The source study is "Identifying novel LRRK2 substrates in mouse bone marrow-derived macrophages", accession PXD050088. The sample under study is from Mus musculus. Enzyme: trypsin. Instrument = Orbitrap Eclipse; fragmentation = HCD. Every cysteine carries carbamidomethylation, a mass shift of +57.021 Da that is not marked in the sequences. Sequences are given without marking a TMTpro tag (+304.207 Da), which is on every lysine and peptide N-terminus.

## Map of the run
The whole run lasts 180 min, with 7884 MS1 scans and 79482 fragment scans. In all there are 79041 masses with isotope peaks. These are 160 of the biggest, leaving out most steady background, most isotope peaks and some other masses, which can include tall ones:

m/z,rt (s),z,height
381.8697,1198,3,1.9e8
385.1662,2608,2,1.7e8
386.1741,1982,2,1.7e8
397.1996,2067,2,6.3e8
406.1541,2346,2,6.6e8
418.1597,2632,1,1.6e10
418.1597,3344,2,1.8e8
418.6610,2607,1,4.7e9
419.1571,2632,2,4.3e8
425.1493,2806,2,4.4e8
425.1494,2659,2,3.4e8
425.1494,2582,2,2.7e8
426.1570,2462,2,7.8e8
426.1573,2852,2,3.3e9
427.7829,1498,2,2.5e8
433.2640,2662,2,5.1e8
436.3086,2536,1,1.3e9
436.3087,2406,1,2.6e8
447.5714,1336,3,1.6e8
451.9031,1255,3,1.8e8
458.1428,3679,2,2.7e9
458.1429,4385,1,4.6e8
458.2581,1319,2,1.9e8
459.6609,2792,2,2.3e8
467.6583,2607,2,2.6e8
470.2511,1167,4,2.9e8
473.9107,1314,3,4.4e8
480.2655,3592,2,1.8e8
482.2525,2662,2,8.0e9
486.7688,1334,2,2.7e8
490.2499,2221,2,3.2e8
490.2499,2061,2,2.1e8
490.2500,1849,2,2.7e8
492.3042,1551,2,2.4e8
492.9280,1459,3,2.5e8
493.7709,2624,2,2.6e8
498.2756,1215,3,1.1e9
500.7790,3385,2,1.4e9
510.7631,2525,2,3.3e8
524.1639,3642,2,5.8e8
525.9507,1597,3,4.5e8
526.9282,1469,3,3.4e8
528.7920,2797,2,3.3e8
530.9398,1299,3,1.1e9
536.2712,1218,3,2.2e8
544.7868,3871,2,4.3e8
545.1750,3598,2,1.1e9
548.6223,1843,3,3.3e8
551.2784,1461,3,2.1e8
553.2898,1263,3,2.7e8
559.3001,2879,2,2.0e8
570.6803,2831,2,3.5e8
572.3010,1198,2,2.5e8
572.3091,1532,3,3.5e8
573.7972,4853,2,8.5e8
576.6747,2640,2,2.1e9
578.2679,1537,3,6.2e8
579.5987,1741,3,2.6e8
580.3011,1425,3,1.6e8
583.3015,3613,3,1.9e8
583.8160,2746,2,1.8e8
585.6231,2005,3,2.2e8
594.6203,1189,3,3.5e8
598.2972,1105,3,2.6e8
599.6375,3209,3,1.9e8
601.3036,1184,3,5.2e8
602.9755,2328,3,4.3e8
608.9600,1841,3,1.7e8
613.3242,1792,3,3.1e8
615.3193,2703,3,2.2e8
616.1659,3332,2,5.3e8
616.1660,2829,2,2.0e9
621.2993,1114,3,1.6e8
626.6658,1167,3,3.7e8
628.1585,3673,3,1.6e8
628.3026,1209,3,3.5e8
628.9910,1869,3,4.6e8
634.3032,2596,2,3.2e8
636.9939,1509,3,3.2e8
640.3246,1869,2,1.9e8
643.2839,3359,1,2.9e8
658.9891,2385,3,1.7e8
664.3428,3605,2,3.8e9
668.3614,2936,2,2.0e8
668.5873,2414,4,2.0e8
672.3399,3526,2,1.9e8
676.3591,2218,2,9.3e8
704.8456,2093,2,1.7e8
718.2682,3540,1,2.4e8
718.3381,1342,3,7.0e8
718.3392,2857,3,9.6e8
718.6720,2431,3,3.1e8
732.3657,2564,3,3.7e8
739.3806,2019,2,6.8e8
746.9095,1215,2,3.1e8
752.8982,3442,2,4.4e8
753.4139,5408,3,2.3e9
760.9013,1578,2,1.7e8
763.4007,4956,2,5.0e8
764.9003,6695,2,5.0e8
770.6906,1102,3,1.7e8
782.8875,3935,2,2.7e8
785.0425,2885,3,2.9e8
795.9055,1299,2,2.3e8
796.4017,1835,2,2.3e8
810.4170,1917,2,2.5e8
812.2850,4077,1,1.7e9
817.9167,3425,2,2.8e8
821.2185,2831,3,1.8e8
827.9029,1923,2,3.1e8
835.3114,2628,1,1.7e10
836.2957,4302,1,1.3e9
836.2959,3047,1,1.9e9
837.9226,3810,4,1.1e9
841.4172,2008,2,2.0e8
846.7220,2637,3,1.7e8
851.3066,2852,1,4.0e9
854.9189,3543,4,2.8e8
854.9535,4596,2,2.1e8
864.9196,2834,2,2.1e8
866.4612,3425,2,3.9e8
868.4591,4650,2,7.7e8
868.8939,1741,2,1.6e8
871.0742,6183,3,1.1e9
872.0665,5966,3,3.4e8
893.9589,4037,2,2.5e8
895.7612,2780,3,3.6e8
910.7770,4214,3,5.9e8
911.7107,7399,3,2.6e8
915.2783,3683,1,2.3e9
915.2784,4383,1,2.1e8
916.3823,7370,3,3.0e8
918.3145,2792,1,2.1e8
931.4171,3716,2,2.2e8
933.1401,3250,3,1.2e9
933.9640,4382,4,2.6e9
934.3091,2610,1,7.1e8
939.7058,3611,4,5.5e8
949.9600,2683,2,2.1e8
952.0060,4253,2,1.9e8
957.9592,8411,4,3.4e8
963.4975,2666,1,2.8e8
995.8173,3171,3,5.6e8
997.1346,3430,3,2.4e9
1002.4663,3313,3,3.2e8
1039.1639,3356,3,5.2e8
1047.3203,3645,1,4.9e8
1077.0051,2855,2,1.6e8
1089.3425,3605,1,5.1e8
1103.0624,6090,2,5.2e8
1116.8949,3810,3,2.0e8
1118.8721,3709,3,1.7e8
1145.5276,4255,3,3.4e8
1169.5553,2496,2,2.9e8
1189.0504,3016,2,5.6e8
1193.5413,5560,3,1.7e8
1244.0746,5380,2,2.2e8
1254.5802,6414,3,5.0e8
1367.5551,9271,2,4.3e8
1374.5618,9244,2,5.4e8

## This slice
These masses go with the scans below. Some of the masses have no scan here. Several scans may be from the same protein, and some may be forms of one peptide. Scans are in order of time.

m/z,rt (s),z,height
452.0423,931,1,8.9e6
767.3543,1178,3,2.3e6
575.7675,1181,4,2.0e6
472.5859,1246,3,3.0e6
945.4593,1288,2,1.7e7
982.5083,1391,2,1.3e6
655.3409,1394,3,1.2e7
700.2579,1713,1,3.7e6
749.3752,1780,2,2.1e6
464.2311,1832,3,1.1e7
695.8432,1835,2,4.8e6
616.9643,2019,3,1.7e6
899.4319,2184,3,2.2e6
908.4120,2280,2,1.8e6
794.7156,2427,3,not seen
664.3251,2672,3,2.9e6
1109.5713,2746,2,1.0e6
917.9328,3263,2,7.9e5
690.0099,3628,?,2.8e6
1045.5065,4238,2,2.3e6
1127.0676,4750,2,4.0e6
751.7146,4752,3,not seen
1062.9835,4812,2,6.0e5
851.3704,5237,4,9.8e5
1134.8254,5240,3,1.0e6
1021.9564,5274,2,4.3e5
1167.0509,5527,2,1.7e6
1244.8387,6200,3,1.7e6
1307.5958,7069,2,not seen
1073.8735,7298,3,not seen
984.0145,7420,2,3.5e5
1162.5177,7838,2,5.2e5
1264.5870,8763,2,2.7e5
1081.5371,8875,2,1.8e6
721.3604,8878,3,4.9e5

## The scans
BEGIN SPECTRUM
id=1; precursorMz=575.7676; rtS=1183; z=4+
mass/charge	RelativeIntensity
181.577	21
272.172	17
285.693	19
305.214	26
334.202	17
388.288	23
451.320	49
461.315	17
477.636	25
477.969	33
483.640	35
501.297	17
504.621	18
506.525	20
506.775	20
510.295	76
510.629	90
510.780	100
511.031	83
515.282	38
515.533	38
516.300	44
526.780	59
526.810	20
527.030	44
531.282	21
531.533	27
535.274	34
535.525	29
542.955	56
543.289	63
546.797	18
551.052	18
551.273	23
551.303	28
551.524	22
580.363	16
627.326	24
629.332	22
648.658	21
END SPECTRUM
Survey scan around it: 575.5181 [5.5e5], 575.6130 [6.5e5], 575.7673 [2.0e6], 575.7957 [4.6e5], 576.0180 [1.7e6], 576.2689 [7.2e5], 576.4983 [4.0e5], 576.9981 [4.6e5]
Assigned peaks:
451.32	y1 +K
580.36	y2 +E
461.32	b1 +R
334.20	b3-H3PO4²⁺
543.29	b6-H3PO4²⁺
551.27	precursor-H3PO4⁴⁺
305.21	whole tag
551.52	precursor-H3PO4⁴⁺+i
Best candidate: RHS(ph)M(ox)DRQNS(ph)QEK 90%

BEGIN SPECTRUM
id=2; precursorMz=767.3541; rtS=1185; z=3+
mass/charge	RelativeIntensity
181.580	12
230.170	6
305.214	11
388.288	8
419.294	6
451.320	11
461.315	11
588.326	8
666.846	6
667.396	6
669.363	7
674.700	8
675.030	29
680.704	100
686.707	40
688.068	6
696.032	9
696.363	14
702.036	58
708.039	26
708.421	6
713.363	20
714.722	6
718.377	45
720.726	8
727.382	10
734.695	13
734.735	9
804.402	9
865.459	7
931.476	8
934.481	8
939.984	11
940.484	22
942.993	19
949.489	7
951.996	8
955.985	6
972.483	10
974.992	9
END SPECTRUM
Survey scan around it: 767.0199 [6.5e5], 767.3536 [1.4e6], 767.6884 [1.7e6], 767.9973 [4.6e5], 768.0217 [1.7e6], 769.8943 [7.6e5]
Assigned peaks:
451.32	y1 +K
708.42	y3 +QE
461.32	b1 +R
588.33	y7-H3PO4²⁺
667.40	b3-H3PO4
734.70	precursor-H3PO4³⁺
305.21	whole tag
Best candidate: RHS(ph)M(ox)DRQNS(ph)QEK 90%

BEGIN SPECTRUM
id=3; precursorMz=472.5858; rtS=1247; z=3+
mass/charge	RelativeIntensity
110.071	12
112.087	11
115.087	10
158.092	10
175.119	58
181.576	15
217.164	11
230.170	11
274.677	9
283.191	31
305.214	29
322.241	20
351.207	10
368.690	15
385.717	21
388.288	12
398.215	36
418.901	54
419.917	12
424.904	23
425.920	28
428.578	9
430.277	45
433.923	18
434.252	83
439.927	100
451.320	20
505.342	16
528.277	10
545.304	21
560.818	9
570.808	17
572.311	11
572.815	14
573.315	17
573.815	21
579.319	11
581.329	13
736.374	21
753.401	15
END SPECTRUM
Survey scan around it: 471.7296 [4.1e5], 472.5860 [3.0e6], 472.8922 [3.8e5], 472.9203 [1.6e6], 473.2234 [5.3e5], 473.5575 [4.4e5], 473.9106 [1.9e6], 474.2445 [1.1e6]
Assigned peaks:
175.12	y1 +R
430.28	y4 +AAL
545.30	y5 +D
351.21	y6²⁺ +R
274.68	b2²⁺ +SR
158.09	y1-NH3
528.28	y5-NH3
385.72	y7-H3PO4²⁺
439.93	precursor-H3PO4³⁺
112.09	Imm-R-NH3
305.21	whole tag
Best candidate: SRS(ph)RDAALR 80%; or S(ph)RSRDAALR 20%

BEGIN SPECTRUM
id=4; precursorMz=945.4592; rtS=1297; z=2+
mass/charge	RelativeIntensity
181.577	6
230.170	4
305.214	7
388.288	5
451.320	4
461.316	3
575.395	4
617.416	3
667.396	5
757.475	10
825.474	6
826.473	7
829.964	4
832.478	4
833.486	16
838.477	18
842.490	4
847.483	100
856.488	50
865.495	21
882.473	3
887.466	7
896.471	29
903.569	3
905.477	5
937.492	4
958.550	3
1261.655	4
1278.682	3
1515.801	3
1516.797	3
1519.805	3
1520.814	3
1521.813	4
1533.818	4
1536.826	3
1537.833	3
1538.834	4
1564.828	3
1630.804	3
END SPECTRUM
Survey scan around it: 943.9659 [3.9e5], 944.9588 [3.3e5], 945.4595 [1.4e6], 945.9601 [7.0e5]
Assigned peaks:
451.32	y1 +K
461.32	b1 +R
617.42	b2 +R
937.49	y7-H3PO4
757.48	b4-H3PO4
958.55	b7-H3PO4
896.47	precursor-H3PO4²⁺
305.21	whole tag
Best candidate: RRGT(ph)GGSESS(ph)K 50%; or RRGT(ph)GGSES(ph)SK 35%

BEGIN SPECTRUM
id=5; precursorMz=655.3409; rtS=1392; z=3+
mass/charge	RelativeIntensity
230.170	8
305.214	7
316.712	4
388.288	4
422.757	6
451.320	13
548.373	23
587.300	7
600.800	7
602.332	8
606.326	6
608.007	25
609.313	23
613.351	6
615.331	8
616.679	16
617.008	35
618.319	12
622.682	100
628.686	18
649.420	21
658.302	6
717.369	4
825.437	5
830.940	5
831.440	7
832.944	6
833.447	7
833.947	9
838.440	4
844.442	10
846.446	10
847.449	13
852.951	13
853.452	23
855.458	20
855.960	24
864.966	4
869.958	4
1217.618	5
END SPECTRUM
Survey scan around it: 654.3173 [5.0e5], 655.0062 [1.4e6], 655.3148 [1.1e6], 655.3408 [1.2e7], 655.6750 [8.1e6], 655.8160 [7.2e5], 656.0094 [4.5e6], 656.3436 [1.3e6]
Assigned peaks:
451.32	y1 +K
548.37	y2 +P
649.42	y3 +T
658.30	b8²⁺
422.76	b5-H3PO4²⁺
1217.62	b8-H3PO4
609.31	b8-H3PO4²⁺
622.68	precursor-H3PO4³⁺
305.21	whole tag
Best candidate: GRRTS(ph)EEDTPK 70%; or GRRT(ph)SEEDTPK 25%

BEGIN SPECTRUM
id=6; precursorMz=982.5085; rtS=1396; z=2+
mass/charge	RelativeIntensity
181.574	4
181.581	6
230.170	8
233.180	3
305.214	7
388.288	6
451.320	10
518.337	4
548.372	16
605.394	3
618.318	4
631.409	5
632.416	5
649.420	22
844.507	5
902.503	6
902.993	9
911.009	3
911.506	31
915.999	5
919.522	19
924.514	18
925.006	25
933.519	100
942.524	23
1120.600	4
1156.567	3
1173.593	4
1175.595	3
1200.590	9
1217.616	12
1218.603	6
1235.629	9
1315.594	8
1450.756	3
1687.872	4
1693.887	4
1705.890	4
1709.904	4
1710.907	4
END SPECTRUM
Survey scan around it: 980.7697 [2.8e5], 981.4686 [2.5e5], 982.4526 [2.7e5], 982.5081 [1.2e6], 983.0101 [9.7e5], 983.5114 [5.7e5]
Assigned peaks:
451.32	y1 +K
548.37	y2 +P
518.34	b2 +GR
1120.60	b7
1235.63	b8 +D
618.32	b8²⁺
631.41	y3-H3PO4
844.51	b5-H2O
1217.62	b8-H2O
1218.60	b8-NH3
933.52	precursor-H3PO4²⁺
305.21	whole tag
Best candidate: GRRTSEEDT(ph)PK 80%; or GRRTS(ph)EEDTPK 15%

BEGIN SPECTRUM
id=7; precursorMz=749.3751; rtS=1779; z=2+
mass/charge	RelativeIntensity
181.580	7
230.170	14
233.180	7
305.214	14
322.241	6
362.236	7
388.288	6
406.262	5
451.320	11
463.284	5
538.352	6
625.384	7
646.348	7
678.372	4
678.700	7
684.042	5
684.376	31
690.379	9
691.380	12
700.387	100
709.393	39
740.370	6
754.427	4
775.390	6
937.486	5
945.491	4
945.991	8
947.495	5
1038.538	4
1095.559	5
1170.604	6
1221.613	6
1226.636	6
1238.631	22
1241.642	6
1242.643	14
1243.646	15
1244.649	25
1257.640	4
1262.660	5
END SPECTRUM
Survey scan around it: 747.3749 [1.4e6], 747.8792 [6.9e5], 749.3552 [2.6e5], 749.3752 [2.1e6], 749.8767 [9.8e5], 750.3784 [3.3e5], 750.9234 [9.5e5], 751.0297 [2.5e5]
Assigned peaks:
451.32	y1 +K
538.35	y2 +S
625.38	y3 +S
754.43	y4 +E
362.24	b1 +G
463.28	b2 +T
937.49	y7-H3PO4
1038.54	y8-H3PO4
646.35	b5-H3PO4
775.39	b6-H3PO4
700.39	precursor-H3PO4²⁺
740.37	precursor-H2O²⁺
305.21	whole tag
Best candidate: GTGGS(ph)ESSK 99%

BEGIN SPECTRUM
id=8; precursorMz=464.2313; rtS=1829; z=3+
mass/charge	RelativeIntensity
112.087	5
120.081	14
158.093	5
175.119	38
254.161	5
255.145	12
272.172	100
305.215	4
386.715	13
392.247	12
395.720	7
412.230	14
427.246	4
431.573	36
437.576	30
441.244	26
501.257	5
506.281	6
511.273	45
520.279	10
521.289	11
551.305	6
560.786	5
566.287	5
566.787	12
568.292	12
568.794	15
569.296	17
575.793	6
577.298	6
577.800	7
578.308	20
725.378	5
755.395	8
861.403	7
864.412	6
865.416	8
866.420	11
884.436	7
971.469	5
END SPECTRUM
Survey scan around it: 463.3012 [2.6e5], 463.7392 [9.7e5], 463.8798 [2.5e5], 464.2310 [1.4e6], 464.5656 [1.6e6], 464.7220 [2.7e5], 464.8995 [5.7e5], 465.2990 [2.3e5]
Assigned peaks:
175.12	y1 +R
272.17	y2 +P
392.25	b1 +S
521.29	b2 +E
578.31	b3 +G
725.38	b4 +F
441.24	b5²⁺ +R
158.09	y1-NH3
254.16	y2-H2O
255.15	y2-NH3
412.23	y4-H3PO4
386.72	y7-H3PO4²⁺
511.27	b7-H3PO4²⁺
431.57	precursor-H3PO4³⁺
112.09	Imm-R-NH3
120.08	Imm-F
305.22	whole tag
Best candidate: SEGFRAS(ph)PR 99%

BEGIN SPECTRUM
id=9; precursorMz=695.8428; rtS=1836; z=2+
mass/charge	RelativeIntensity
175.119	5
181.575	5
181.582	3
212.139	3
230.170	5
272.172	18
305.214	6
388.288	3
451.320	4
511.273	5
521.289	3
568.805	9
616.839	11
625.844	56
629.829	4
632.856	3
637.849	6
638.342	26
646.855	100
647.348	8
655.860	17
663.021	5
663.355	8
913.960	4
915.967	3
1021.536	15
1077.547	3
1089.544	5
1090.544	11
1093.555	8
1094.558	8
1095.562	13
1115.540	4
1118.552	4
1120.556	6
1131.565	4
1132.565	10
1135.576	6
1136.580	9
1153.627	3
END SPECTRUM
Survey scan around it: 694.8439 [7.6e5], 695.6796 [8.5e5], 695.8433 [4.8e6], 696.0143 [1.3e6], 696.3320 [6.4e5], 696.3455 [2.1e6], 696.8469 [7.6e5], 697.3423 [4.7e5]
The same neutral mass as scan 8, at another charge and at about the same time. Recurring here: that scan's b2, y1 and y2.
Assigned peaks:
175.12	y1 +R
272.17	y2 +P
521.29	b2 +SE
1021.54	b7-H3PO4
511.27	b7-H3PO4²⁺
646.86	precursor-H3PO4²⁺
305.21	whole tag
Best candidate: SEGFRAS(ph)PR 90%

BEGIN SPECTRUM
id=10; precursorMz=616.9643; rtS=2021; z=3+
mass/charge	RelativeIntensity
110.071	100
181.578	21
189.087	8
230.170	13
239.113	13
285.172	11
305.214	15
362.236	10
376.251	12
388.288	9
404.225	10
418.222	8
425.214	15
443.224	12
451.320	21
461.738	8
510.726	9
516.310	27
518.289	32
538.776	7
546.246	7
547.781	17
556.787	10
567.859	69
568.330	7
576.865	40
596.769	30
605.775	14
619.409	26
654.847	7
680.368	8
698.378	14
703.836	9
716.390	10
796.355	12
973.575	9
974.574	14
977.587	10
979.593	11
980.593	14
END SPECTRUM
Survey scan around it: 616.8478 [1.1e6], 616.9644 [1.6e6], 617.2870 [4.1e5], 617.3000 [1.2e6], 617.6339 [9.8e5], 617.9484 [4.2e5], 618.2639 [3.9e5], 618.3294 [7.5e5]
Assigned peaks:
443.22	y4
362.24	b1 +G
605.78	b9²⁺
703.84	b11²⁺ +PV
425.21	y4-H2O
518.29	b3-H3PO4
716.39	b5-H3PO4
796.36	b5-H2O
510.73	b7-H2O²⁺
546.25	b8-H2O²⁺
556.79	b9-H3PO4²⁺
596.77	b9-H2O²⁺
654.85	b11-H3PO4²⁺
110.07	Imm-H
305.21	whole tag
Best candidate: GSS(ph)PTHSATPVHTSV 70%; or GS(ph)SPTHSATPVHTSV 15%

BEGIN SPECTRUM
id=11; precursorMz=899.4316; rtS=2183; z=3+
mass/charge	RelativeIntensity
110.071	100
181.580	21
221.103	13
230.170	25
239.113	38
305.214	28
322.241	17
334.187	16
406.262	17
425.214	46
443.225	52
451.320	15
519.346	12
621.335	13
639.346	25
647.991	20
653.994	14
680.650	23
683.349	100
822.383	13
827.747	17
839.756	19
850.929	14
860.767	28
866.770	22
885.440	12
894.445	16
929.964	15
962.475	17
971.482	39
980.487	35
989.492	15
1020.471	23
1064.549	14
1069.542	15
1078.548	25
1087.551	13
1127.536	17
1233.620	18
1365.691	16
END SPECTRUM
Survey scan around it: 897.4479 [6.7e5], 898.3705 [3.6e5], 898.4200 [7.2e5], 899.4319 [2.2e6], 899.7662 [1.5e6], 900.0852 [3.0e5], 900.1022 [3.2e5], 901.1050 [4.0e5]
Assigned peaks:
443.23	y4
639.35	y6 +PV
1233.62	y12
406.26	b1 +T
519.35	b2 +I
1127.54	b19²⁺
425.21	y4-H2O
621.34	y6-H2O
1365.69	b11-H3PO4
683.35	b11-H3PO4²⁺
822.38	b13-H2O²⁺
850.93	b14-H3PO4²⁺
894.45	b15-H3PO4²⁺
929.96	b16-H3PO4²⁺
980.49	b17-H3PO4²⁺
1020.47	b17-H2O²⁺
1078.55	b19-H3PO4²⁺
866.77	precursor-H3PO4³⁺
221.10	TH-H2O internal
239.11	TH internal
334.19	PVH internal
110.07	Imm-H
305.21	whole tag
Best candidate: TISSSSERGSS(ph)PTHSATPVHTSV 70%; or TISS(ph)SSERGSSPTHSATPVHTSV 5%

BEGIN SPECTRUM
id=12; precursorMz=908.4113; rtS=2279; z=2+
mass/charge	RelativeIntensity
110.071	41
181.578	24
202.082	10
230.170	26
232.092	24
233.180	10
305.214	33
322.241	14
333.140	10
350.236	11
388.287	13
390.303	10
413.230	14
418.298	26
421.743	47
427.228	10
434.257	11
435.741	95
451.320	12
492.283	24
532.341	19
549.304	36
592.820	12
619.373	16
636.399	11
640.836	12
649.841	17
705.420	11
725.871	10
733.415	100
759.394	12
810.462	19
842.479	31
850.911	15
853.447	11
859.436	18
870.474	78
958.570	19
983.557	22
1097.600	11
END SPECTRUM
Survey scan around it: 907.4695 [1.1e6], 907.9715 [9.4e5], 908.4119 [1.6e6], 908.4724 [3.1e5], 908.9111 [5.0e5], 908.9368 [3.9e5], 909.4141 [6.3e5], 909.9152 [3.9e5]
Assigned peaks:
418.30	b1 +I
532.34	b2 +N
619.37	b3 +S
733.42	b4 +N
870.47	b5 +H
983.56	b6 +I
1097.60	b7 +N
549.30	b7²⁺
592.82	b8²⁺ +S
649.84	b9²⁺ +N
232.09	y3-H3PO4
333.14	y4-H3PO4
853.45	b5-NH3
640.84	b9-H2O²⁺
390.30	a1
705.42	a4
842.48	a5
202.08	NS internal
110.07	Imm-H
305.21	whole tag
Best candidate: INSNHINSNSTGS(ph)S 45%; or INSNHINSNSTGSS(ph) 30%; or INSNHINSNST(ph)GSS 10%; or INSNHINSNS(ph)TGSS 10%

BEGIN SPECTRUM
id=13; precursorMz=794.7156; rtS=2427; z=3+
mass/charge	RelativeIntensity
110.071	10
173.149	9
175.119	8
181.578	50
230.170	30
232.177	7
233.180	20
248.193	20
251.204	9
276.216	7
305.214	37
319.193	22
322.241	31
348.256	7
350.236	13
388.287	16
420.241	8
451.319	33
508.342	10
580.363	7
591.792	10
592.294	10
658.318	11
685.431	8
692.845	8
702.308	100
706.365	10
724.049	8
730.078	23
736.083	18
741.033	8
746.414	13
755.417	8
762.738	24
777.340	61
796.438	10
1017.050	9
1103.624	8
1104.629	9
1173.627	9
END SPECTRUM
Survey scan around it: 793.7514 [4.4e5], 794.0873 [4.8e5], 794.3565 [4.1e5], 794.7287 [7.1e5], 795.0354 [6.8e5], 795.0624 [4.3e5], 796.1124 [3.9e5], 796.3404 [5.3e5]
Assigned peaks: no ion series assigned
Best candidate: not identified

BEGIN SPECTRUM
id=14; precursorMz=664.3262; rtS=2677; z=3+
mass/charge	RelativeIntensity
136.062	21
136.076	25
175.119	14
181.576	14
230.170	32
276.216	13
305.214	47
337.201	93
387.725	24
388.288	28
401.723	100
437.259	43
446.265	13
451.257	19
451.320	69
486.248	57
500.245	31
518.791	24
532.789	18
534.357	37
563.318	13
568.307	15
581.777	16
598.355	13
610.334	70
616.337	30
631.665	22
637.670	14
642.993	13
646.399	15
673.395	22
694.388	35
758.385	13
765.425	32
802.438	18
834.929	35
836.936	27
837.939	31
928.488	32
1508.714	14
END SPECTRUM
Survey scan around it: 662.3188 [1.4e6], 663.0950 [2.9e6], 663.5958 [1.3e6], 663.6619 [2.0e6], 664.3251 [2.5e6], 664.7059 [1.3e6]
Assigned peaks:
451.32	y1 +K
598.36	y2 +M(ox)
758.39	y3 +C
500.25	b5²⁺
581.78	b6²⁺ +Y
534.36	y2-CH4SO
694.39	y3-CH4SO
765.43	y4-CH4SO
928.49	y5-CH4SO
673.40	b3-H3PO4
337.20	b3-H3PO4²⁺
802.44	b4-H3PO4
401.72	b4-H3PO4²⁺
451.26	b5-H3PO4²⁺
532.79	b6-H3PO4²⁺
568.31	b7-H3PO4²⁺
631.67	precursor-H3PO4³⁺
642.99	precursor-CH4SO³⁺
136.08	Imm-Y
305.21	whole tag
Best candidate: RET(ph)EVYACM(ox)K 99%

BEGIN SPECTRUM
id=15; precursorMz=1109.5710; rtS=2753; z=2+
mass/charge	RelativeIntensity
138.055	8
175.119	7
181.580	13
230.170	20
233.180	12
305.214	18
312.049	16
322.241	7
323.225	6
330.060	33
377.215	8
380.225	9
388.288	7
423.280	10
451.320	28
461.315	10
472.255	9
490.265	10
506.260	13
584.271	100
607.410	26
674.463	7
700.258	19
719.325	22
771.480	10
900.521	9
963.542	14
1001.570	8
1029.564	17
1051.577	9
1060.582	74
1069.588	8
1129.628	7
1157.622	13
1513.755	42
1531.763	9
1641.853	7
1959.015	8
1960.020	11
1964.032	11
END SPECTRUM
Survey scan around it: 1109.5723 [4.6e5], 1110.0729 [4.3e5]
Assigned peaks:
451.32	y1 +K
607.41	y3 +GV
461.32	b1 +R
1531.76	y12-H3PO4
771.48	b4-H2O
900.52	b5-H2O
1029.56	b6-H2O
1157.62	b7-H2O
1513.76	b11-H3PO4
674.46	a3
1060.58	precursor-H3PO4²⁺
305.21	whole tag
Best candidate: RQLSEEQPS(ph)GN(deam)GVK 55%

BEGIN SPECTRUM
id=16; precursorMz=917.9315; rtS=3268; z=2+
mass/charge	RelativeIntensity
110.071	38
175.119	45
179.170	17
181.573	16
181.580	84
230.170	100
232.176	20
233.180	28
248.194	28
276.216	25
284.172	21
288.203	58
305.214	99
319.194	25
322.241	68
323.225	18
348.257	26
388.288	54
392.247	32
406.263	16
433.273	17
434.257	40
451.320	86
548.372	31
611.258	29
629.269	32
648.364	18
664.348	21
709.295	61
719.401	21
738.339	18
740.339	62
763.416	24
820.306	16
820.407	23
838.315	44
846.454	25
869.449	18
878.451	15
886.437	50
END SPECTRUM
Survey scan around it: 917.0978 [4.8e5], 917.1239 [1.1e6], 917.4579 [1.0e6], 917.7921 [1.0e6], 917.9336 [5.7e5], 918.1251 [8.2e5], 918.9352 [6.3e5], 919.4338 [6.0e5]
Assigned peaks:
451.32	y1 +K
434.26	b1 +E
664.35	b3 +TE
763.42	b4 +V
406.26	a1
305.21	whole tag
Best candidate: ETEVY(ph)ACM(ox)K 25%

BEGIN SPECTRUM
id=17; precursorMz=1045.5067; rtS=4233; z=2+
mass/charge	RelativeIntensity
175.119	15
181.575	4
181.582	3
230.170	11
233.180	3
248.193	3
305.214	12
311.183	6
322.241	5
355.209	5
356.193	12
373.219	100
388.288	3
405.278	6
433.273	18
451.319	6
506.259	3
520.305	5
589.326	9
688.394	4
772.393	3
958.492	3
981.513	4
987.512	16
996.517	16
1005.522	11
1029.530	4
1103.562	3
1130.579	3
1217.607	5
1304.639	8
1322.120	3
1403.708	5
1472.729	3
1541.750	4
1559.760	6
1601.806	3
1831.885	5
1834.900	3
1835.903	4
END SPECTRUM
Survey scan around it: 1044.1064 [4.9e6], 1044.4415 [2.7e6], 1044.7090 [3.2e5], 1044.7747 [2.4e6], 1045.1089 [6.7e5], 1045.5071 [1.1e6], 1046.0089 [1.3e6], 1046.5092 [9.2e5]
Assigned peaks:
175.12	y1 +R
373.22	y3 +PT
772.39	y7
958.49	y9 +SV
1029.53	y10 +A
1130.58	y11 +T
1217.61	y12 +S
1304.64	y13 +S
1403.71	y14 +V
433.27	b1 +Q
520.31	b2 +S
355.21	y3-H2O
356.19	y3-NH3
506.26	y10-H2O²⁺
1472.73	y15-H3PO4
1559.76	y16-H3PO4
589.33	b3-H3PO4
688.39	b4-H3PO4
405.28	a1
996.52	precursor-H3PO4²⁺
305.21	whole tag
Best candidate: QSS(ph)VSSTASVNLGDPTR 98%

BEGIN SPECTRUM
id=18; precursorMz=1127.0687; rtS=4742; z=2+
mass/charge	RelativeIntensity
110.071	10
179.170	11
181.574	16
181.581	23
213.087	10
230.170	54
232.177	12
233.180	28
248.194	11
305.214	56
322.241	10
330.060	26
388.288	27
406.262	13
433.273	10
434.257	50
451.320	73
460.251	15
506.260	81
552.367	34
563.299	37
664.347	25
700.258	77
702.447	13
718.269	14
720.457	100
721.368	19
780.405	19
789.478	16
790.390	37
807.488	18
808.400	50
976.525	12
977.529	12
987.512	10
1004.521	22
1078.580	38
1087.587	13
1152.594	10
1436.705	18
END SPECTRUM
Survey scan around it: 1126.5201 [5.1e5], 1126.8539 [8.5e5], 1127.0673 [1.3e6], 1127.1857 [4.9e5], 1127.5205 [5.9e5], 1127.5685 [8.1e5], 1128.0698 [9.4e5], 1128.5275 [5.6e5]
Assigned peaks:
451.32	y1 +K
552.37	y2 +T
720.46	y4 +PA
807.49	y5 +S
434.26	b1 +E
563.30	b2 +E
664.35	b3 +T
721.37	b4 +G
808.40	b5 +S
1004.52	b7 +PV
702.45	y4-H2O
789.48	y5-H2O
790.39	b5-H2O
406.26	a1
780.41	a5
976.53	a7
305.21	whole tag
977.53	a7+i
Best candidate: EETGSPVFS(ph)QSPATK 65%; or EETGSPVFSQS(ph)PATK 30%

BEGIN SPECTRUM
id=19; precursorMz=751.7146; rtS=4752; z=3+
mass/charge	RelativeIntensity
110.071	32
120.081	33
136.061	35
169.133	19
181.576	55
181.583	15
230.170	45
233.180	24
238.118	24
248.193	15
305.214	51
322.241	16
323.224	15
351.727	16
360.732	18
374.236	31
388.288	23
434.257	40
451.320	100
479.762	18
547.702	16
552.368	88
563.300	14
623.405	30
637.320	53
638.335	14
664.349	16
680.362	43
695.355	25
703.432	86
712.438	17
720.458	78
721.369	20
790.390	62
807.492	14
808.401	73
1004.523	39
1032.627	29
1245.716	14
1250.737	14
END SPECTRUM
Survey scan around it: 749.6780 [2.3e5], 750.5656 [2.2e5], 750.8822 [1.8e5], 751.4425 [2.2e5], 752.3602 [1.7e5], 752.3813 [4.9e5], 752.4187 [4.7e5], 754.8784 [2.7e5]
Assigned peaks:
451.32	y1 +K
552.37	y2 +T
623.41	y3 +A
720.46	y4 +P
360.73	y4²⁺
807.49	y5 +S
434.26	b1 +E
563.30	b2 +E
664.35	b3 +T
721.37	b4 +G
808.40	b5 +S
1004.52	b7 +PV
703.43	y4-NH3
351.73	y4-H2O²⁺
790.39	b5-H2O
120.08	Imm-F
305.21	whole tag
Best candidate: EETGSPVFS(ph)QSPATK 90%; or EETGSPVFSQS(ph)PATK 10%

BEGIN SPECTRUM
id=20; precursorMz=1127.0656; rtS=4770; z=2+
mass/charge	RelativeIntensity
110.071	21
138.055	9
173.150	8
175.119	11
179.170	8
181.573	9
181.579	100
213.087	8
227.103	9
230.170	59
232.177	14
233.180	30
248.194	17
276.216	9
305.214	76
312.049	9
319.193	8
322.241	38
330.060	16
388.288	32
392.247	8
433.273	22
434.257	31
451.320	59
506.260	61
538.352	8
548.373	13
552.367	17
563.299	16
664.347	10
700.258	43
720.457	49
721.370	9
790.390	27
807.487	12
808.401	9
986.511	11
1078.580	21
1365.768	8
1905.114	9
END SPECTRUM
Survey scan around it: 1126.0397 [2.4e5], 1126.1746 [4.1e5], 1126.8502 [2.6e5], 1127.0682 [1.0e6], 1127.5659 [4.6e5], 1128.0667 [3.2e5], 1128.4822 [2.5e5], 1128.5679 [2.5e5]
Same neutral mass as scan 19, at another charge and at about the same time. A modification may sit on another residue here, which would move the fragments between the two sites. Shared peaks include that scan's b1, b2, b3, b4, y1, y2, y4 and y5.
Assigned peaks:
451.32	y1 +K
552.37	y2 +T
720.46	y4 +PA
807.49	y5 +S
1365.77	y10
434.26	b1 +E
563.30	b2 +E
664.35	b3 +T
721.37	b4 +G
790.39	b5-H3PO4
986.51	b7-H3PO4
305.21	whole tag
Best candidate: EETGS(ph)PVFSQSPATK 85%; or EETGSPVFS(ph)QSPATK 10%

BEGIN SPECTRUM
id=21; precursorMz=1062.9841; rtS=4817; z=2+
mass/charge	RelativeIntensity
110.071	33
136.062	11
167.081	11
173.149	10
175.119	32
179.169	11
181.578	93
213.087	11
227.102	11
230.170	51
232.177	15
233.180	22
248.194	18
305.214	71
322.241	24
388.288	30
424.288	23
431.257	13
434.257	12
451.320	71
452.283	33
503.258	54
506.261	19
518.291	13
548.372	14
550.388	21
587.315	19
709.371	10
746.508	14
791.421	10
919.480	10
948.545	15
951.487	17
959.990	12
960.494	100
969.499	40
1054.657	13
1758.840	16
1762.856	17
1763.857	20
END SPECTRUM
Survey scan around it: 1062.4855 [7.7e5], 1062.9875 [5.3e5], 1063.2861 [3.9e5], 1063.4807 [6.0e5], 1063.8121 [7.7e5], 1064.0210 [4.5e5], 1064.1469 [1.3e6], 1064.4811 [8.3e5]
Assigned peaks: no ion series assigned
Best candidate: none found

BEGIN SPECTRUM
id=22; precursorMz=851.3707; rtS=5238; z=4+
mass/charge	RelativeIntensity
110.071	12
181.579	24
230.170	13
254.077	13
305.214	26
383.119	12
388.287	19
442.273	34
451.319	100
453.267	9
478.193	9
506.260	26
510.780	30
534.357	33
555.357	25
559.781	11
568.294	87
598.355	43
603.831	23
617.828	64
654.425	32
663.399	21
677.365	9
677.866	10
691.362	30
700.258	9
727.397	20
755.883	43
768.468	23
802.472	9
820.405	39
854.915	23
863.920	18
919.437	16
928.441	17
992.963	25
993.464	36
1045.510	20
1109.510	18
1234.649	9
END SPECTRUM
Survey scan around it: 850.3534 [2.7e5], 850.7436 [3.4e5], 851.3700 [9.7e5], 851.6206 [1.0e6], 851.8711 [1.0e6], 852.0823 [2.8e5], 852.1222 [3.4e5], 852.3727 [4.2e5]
Assigned peaks:
451.32	y1 +K
598.36	y2 +M(ox)
727.40	y3 +E
442.27	b1 +H
555.36	b2 +I
654.43	b3 +V
768.47	b4 +N
453.27	b5²⁺ +H
510.78	b6²⁺ +D
568.29	b7²⁺ +D
1234.65	b8 +V
617.83	b8²⁺
691.36	b9²⁺ +F
755.88	b10²⁺ +E
820.41	b11²⁺ +E
863.92	b12²⁺ +S
928.44	b13²⁺ +E
992.96	b14²⁺ +E
534.36	y2-CH4SO
663.40	y3-CH4SO
559.78	b7-NH3²⁺
854.92	b12-H2O²⁺
919.44	b13-H2O²⁺
110.07	Imm-H
305.21	whole tag
993.46	b14²⁺+i
Best candidate: HIVNHDDVFEESEELS(ph)S(ph)DEEM(ox)K 95%

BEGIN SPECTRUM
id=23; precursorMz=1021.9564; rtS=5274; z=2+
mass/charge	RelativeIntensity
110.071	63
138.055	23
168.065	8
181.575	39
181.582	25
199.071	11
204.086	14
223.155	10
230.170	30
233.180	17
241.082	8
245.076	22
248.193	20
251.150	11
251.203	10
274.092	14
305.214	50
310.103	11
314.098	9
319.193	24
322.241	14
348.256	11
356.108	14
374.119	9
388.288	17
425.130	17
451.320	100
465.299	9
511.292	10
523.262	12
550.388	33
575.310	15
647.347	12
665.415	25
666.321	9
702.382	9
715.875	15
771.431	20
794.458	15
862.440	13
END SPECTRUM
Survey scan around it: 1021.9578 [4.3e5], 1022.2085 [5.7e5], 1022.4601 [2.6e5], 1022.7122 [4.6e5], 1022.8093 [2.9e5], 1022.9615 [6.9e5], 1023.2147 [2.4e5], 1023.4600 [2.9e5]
Assigned peaks: no ion series assigned
Best candidate: no confident match

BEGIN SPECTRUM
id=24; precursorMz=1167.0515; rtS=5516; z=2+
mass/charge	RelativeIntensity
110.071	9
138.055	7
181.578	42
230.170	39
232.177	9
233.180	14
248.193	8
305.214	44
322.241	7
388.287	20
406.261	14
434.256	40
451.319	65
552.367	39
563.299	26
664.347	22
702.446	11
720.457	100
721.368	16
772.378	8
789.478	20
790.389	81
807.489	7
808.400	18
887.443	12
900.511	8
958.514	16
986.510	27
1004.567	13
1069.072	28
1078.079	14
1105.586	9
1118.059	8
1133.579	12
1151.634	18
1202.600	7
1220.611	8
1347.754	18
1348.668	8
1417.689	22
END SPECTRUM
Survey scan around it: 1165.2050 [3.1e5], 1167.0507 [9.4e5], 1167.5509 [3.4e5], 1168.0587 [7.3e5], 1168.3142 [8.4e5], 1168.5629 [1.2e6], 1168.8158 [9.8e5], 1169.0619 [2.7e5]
Compared with scan 19, the neutral mass is about 79.97 Da heavier. Recurring here: scan 19's b1, b2, b3, b4, y1, y2 and y4.
Assigned peaks:
451.32	y1 +K
552.37	y2 +T
720.46	y4 +PA
434.26	b1 +E
563.30	b2 +E
664.35	b3 +T
721.37	b4 +G
702.45	y4-H2O
789.48	y5-H3PO4
1004.57	y7-H3PO4
1151.63	y8-H3PO4
1347.75	y10-H3PO4
790.39	b5-H3PO4
986.51	b7-H3PO4
1133.58	b8-H3PO4
1220.61	b9-H3PO4
406.26	a1
1118.06	precursor-H3PO4²⁺
305.21	whole tag
Best candidate: EETGS(ph)PVFSQS(ph)PATK 90%; or EETGS(ph)PVFS(ph)QSPATK 5%

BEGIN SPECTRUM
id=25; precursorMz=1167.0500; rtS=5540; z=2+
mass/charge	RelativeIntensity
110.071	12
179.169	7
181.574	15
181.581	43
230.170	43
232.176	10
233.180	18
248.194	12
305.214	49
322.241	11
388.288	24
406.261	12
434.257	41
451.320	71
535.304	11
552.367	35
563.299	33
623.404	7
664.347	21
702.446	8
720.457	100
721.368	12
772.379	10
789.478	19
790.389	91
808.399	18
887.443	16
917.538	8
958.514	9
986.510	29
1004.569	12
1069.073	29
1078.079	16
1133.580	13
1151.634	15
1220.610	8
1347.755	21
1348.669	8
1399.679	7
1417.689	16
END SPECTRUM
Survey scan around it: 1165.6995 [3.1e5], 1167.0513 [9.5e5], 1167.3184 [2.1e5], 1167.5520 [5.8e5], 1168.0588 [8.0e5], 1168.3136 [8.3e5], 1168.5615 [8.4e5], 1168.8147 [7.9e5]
Same precursor as scan 24 and at about the same time. The peaks in common include scan 24's b1, b2, b3, b4, y1, y2 and y4.
Assigned peaks:
451.32	y1 +K
552.37	y2 +T
623.40	y3 +A
720.46	y4 +P
434.26	b1 +E
563.30	b2 +E
664.35	b3 +T
721.37	b4 +G
702.45	y4-H2O
789.48	y5-H3PO4
917.54	y6-H3PO4
1004.57	y7-H3PO4
1151.63	y8-H3PO4
1347.76	y10-H3PO4
790.39	b5-H3PO4
986.51	b7-H3PO4
1133.58	b8-H3PO4
1220.61	b9-H3PO4
406.26	a1
535.30	a2
305.21	whole tag
Best candidate: EETGS(ph)PVFSQS(ph)PATK 99%

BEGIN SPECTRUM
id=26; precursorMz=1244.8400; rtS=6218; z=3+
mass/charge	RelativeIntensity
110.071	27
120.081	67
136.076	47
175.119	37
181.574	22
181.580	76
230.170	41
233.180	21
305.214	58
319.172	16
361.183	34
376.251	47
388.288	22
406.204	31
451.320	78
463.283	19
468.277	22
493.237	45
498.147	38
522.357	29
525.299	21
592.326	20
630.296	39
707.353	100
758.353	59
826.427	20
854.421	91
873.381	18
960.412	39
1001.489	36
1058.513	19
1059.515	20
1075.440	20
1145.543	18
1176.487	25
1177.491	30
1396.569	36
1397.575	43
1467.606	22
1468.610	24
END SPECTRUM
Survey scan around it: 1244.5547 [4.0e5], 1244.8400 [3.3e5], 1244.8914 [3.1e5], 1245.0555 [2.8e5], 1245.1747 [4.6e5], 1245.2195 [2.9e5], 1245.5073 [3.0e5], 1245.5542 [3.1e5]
Assigned peaks:
175.12	y1 +R
319.17	y3 +GS
406.20	y4 +S
493.24	y5 +S
630.30	y6 +H
758.35	y7 +Q
873.38	y8 +D
960.41	y9 +S
1075.44	y10 +D
1176.49	y11 +T
1396.57	y13 +GY
1467.61	y14 +A
376.25	b1 +A
463.28	b2 +S
592.33	b3 +E
707.35	b4 +D
854.42	b5 +F
1001.49	b6 +F
1058.51	b7 +G
1145.54	b8 +S
826.43	a5
110.07	Imm-H
120.08	Imm-F
136.08	Imm-Y
305.21	whole tag
1059.52	b7+i
1177.49	y11+i
1397.58	y13+i
1468.61	y14+i
Best candidate: ASEDFFGSSS(ph)GYSSEDDLAGYTDSDQHSSGSR 25%; or ASEDFFGSS(ph)SGYSSEDDLAGYTDSDQHSSGSR 25%; or ASEDFFGSSSGYS(ph)SEDDLAGYTDSDQHSSGSR 20%; or ASEDFFGSSSGYSS(ph)EDDLAGYTDSDQHSSGSR 20%

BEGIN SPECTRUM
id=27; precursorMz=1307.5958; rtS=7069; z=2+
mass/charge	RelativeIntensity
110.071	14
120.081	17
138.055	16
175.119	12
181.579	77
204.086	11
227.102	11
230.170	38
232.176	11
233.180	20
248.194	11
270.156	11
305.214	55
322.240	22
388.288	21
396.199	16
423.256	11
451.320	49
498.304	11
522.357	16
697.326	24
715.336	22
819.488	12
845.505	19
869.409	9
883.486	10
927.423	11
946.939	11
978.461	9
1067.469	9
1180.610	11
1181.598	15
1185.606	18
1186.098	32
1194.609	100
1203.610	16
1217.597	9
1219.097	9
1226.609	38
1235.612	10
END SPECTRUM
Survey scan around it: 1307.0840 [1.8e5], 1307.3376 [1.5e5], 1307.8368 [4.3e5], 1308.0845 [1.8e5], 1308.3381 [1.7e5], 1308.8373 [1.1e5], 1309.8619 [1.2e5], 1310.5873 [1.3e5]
Assigned peaks: no ion series assigned
Best candidate: none found

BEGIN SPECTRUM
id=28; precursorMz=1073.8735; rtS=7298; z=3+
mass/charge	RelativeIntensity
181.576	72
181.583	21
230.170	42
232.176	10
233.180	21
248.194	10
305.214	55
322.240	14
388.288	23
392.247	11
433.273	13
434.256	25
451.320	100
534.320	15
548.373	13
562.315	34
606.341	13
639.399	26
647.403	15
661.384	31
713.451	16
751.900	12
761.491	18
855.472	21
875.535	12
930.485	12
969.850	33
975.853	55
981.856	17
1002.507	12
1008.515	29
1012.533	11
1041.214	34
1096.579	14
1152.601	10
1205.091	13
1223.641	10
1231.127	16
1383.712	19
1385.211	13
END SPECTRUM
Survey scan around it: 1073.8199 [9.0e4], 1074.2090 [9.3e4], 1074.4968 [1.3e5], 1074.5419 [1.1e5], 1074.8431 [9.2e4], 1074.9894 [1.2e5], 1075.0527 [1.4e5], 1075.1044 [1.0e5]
Assigned peaks:
451.32	y1 +K
713.45	y3 +YV
1012.53	y16²⁺
434.26	b1 +E
562.32	b2 +Q
661.38	b3 +V
930.49	b6 +PGD
1096.58	y18-H3PO4²⁺
1231.13	y21-H3PO4²⁺
1205.09	b21-H3PO4²⁺
534.32	a2
1041.21	precursor-H3PO4³⁺
305.21	whole tag
Best candidate: EQVPGDVS(ph)PERTAAELEAAGDYVK 90%

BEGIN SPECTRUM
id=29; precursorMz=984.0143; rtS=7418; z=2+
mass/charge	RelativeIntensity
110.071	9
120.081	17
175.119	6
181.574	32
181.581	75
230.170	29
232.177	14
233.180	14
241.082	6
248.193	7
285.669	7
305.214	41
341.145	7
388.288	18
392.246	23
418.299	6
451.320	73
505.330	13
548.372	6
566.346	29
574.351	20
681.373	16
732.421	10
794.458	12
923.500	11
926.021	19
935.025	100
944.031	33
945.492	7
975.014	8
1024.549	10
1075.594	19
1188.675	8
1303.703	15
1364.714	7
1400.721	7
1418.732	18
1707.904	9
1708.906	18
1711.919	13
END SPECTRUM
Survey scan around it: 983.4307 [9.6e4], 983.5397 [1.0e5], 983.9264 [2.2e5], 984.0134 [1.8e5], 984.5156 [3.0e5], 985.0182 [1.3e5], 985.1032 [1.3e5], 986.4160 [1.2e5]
Assigned peaks:
451.32	y1 +K
566.35	y2 +D
681.37	y3 +D
794.46	y4 +L
923.50	y5 +E
1024.55	y6 +T
392.25	b1 +S
505.33	b2 +L
1364.71	y10-H3PO4
574.35	b3-H3PO4
732.42	b5-H3PO4
1075.59	b8-H3PO4
1188.68	b9-H3PO4
1303.70	b10-H3PO4
1418.73	b11-H3PO4
935.03	precursor-H3PO4²⁺
975.01	precursor-H2O²⁺
305.21	whole tag
Best candidate: SLS(ph)GTLTELDDK 85%; or SLSGT(ph)LTELDDK 15%

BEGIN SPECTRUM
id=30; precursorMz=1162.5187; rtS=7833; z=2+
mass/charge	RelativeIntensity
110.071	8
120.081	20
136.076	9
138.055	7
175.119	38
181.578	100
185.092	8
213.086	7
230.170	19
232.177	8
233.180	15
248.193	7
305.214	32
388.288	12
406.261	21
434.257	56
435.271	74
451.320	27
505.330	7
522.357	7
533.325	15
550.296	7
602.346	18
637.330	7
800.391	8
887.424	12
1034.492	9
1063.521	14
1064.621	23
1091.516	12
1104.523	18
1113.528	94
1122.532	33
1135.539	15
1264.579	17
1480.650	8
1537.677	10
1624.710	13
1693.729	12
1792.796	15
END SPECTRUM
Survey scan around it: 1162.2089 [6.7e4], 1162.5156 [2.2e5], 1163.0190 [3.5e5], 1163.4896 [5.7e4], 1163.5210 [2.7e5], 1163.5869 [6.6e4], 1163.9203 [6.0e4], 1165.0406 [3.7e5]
Assigned peaks:
175.12	y1 +R
435.27	y3 +FL
550.30	y4 +D
637.33	y5 +S
800.39	y6 +Y
887.42	y7 +S
1034.49	y8 +F
1135.54	y9 +T
1264.58	y10 +E
1480.65	y12 +SE
1537.68	y13 +G
1624.71	y14 +S
434.26	b1 +E
533.33	b2 +V
1693.73	y15-H3PO4
1792.80	y16-H3PO4
602.35	b3-H3PO4
1091.52	b8-H3PO4
406.26	a1
505.33	a2
1113.53	precursor-H3PO4²⁺
120.08	Imm-F
136.08	Imm-Y
305.21	whole tag
Best candidate: EVS(ph)SGSEETFSYSDFLR 95%

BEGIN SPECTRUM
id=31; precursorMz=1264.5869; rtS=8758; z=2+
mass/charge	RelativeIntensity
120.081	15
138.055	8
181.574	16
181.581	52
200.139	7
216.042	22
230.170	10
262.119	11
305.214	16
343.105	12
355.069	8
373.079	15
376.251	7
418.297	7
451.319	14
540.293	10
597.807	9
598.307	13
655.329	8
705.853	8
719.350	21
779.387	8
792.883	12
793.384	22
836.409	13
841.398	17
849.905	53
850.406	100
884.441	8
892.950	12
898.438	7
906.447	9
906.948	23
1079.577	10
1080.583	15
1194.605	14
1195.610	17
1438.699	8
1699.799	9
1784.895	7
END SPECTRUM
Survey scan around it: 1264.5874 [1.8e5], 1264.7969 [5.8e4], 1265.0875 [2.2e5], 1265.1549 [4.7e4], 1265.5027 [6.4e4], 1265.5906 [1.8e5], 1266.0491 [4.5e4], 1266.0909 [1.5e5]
Assigned peaks:
418.30	b1 +L
1079.58	b6
1194.61	b7 +D
719.35	b9²⁺ +NE
792.88	b10²⁺ +F
849.91	b11²⁺ +N
906.45	b12²⁺ +L
841.40	b11-NH3²⁺
120.08	Imm-F
216.04	Imm-Y(ph)
305.21	whole tag
850.41	b11²⁺+i
1195.61	b7+i
Best candidate: LNRFEDDNEFNLVY(ph)ENL 90%

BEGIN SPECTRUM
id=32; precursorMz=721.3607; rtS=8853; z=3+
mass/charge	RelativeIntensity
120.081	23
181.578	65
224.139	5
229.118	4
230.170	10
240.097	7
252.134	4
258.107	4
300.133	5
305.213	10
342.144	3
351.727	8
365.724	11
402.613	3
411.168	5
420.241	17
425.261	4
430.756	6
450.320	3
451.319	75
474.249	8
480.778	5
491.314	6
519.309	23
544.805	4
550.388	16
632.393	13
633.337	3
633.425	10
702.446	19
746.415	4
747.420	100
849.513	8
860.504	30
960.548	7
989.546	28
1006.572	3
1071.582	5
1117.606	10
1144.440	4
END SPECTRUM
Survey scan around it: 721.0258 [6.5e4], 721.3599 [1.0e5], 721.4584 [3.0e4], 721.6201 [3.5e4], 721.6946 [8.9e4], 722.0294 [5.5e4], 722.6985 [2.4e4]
Assigned peaks:
451.32	y1 +K
550.39	y2 +V
420.24	b1 +D
519.31	b2 +V
632.39	b3 +L
747.42	b4 +D
860.50	b5 +I
989.55	b6 +E
1117.61	b7 +Q
633.43	y3-H3PO4
474.25	y5-H3PO4²⁺
491.31	a2
229.12	LD internal
240.10	EQ-H2O internal
258.11	EQ internal
120.08	Imm-F
305.21	whole tag
Best candidate: DVLDIEQFS(ph)T(ph)VK 99%

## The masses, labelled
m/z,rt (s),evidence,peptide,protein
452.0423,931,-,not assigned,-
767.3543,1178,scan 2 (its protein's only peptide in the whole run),RHS(ph)M(ox)DRQNS(ph)QEK,Heca (rests on one peptide)
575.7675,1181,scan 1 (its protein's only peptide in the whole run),RHS(ph)M(ox)DRQNS(ph)QEK,Heca (rests on one peptide)
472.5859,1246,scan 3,SRS(ph)RDAALR (site uncertain),Dst
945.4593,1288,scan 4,RRGT(ph)GGSESS(ph)K (site uncertain),Sun2
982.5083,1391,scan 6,GRRTSEEDT(ph)PK (site uncertain),Ing5
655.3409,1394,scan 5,GRRTS(ph)EEDTPK (site uncertain),Ing5
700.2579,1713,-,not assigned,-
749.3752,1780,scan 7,GTGGS(ph)ESSK,Sun2
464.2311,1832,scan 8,SEGFRAS(ph)PR,Dst
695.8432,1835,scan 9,SEGFRAS(ph)PR,Dst
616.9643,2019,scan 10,GSS(ph)PTHSATPVHTSV (site uncertain),Mtmr1
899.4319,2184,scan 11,TISSSSERGSS(ph)PTHSATPVHTSV (uncertain),"Mtmr1, if the peptide is right"
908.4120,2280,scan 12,INSNHINSNSTGS(ph)S (site uncertain),Grk5
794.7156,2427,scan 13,not assigned,-
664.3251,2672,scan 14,RET(ph)EVYACM(ox)K,Nfam1
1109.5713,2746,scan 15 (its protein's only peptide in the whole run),RQLSEEQPS(ph)GN(deam)GVK (uncertain),"Pcif1, if the peptide is right (rests on one peptide)"
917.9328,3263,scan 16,ETEVY(ph)ACM(ox)K (only a guess),"Nfam1, if the peptide is right"
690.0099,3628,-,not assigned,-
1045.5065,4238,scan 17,QSS(ph)VSSTASVNLGDPTR,Erbin
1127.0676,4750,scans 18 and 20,EETGS(ph)PVFSQSPATK (site uncertain),Nfam1
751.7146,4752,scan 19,EETGSPVFS(ph)QSPATK (site uncertain),Nfam1
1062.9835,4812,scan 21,not assigned,-
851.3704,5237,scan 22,HIVNHDDVFEESEELS(ph)S(ph)DEEM(ox)K,Erbin
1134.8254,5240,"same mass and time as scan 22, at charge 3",HIVNHDDVFEESEELS(ph)S(ph)DEEM(ox)K,Erbin
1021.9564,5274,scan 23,not assigned,-
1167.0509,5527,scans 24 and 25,EETGS(ph)PVFSQS(ph)PATK,Nfam1
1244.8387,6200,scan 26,ASEDFFGSSS(ph)GYSSEDDLAGYTDSDQHSSGSR (site uncertain),Sun2
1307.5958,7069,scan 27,not assigned,-
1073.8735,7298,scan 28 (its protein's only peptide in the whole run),EQVPGDVS(ph)PERTAAELEAAGDYVK,Sh2d3c (rests on one peptide)
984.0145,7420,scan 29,SLS(ph)GTLTELDDK (site uncertain),Dst
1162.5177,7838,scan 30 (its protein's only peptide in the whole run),EVS(ph)SGSEETFSYSDFLR,Aif1 (rests on one peptide)
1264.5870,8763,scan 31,LNRFEDDNEFNLVY(ph)ENL,Nfam1
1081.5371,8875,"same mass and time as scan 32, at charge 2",DVLDIEQFS(ph)T(ph)VK,Grk5 (or a close relative)
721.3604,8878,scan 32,DVLDIEQFS(ph)T(ph)VK,Grk5 (or a close relative)

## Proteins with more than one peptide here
- Scans 3, 8, 9 and 29: 3 peptides of Dystonin (Dst, S4R1P5). These scans cover residues 57-65, 71-79 and 4856-4867 of its 7717 residues.
- Scans 4, 7 and 26: 3 peptides of SUN domain-containing protein 2 (Sun2, Q8BJS4). These scans cover residues 114-124 and 134-165 of its 731 residues.
- Scans 12 and 32: 2 peptides of G protein-coupled receptor kinase 5 (Grk5, Q8VEB1). These scans cover residues 476-487 and 577-590 of its 590 residues. 1 of the peptides could also come from a close relative.
- Scans 14, 18, 19, 20, 24, 25 and 31: 3 peptides of NFAT activation molecule 1 (Nfam1, Q8R4V1). These scans cover residues 221-245 and 248-264 of its 264 residues. Scan 16 may belong here too.
- Scans 17 and 22: 2 peptides of Erbin (Erbin, Q80TH2). These scans cover residues 584-605 and 1075-1091 of its 1402 residues.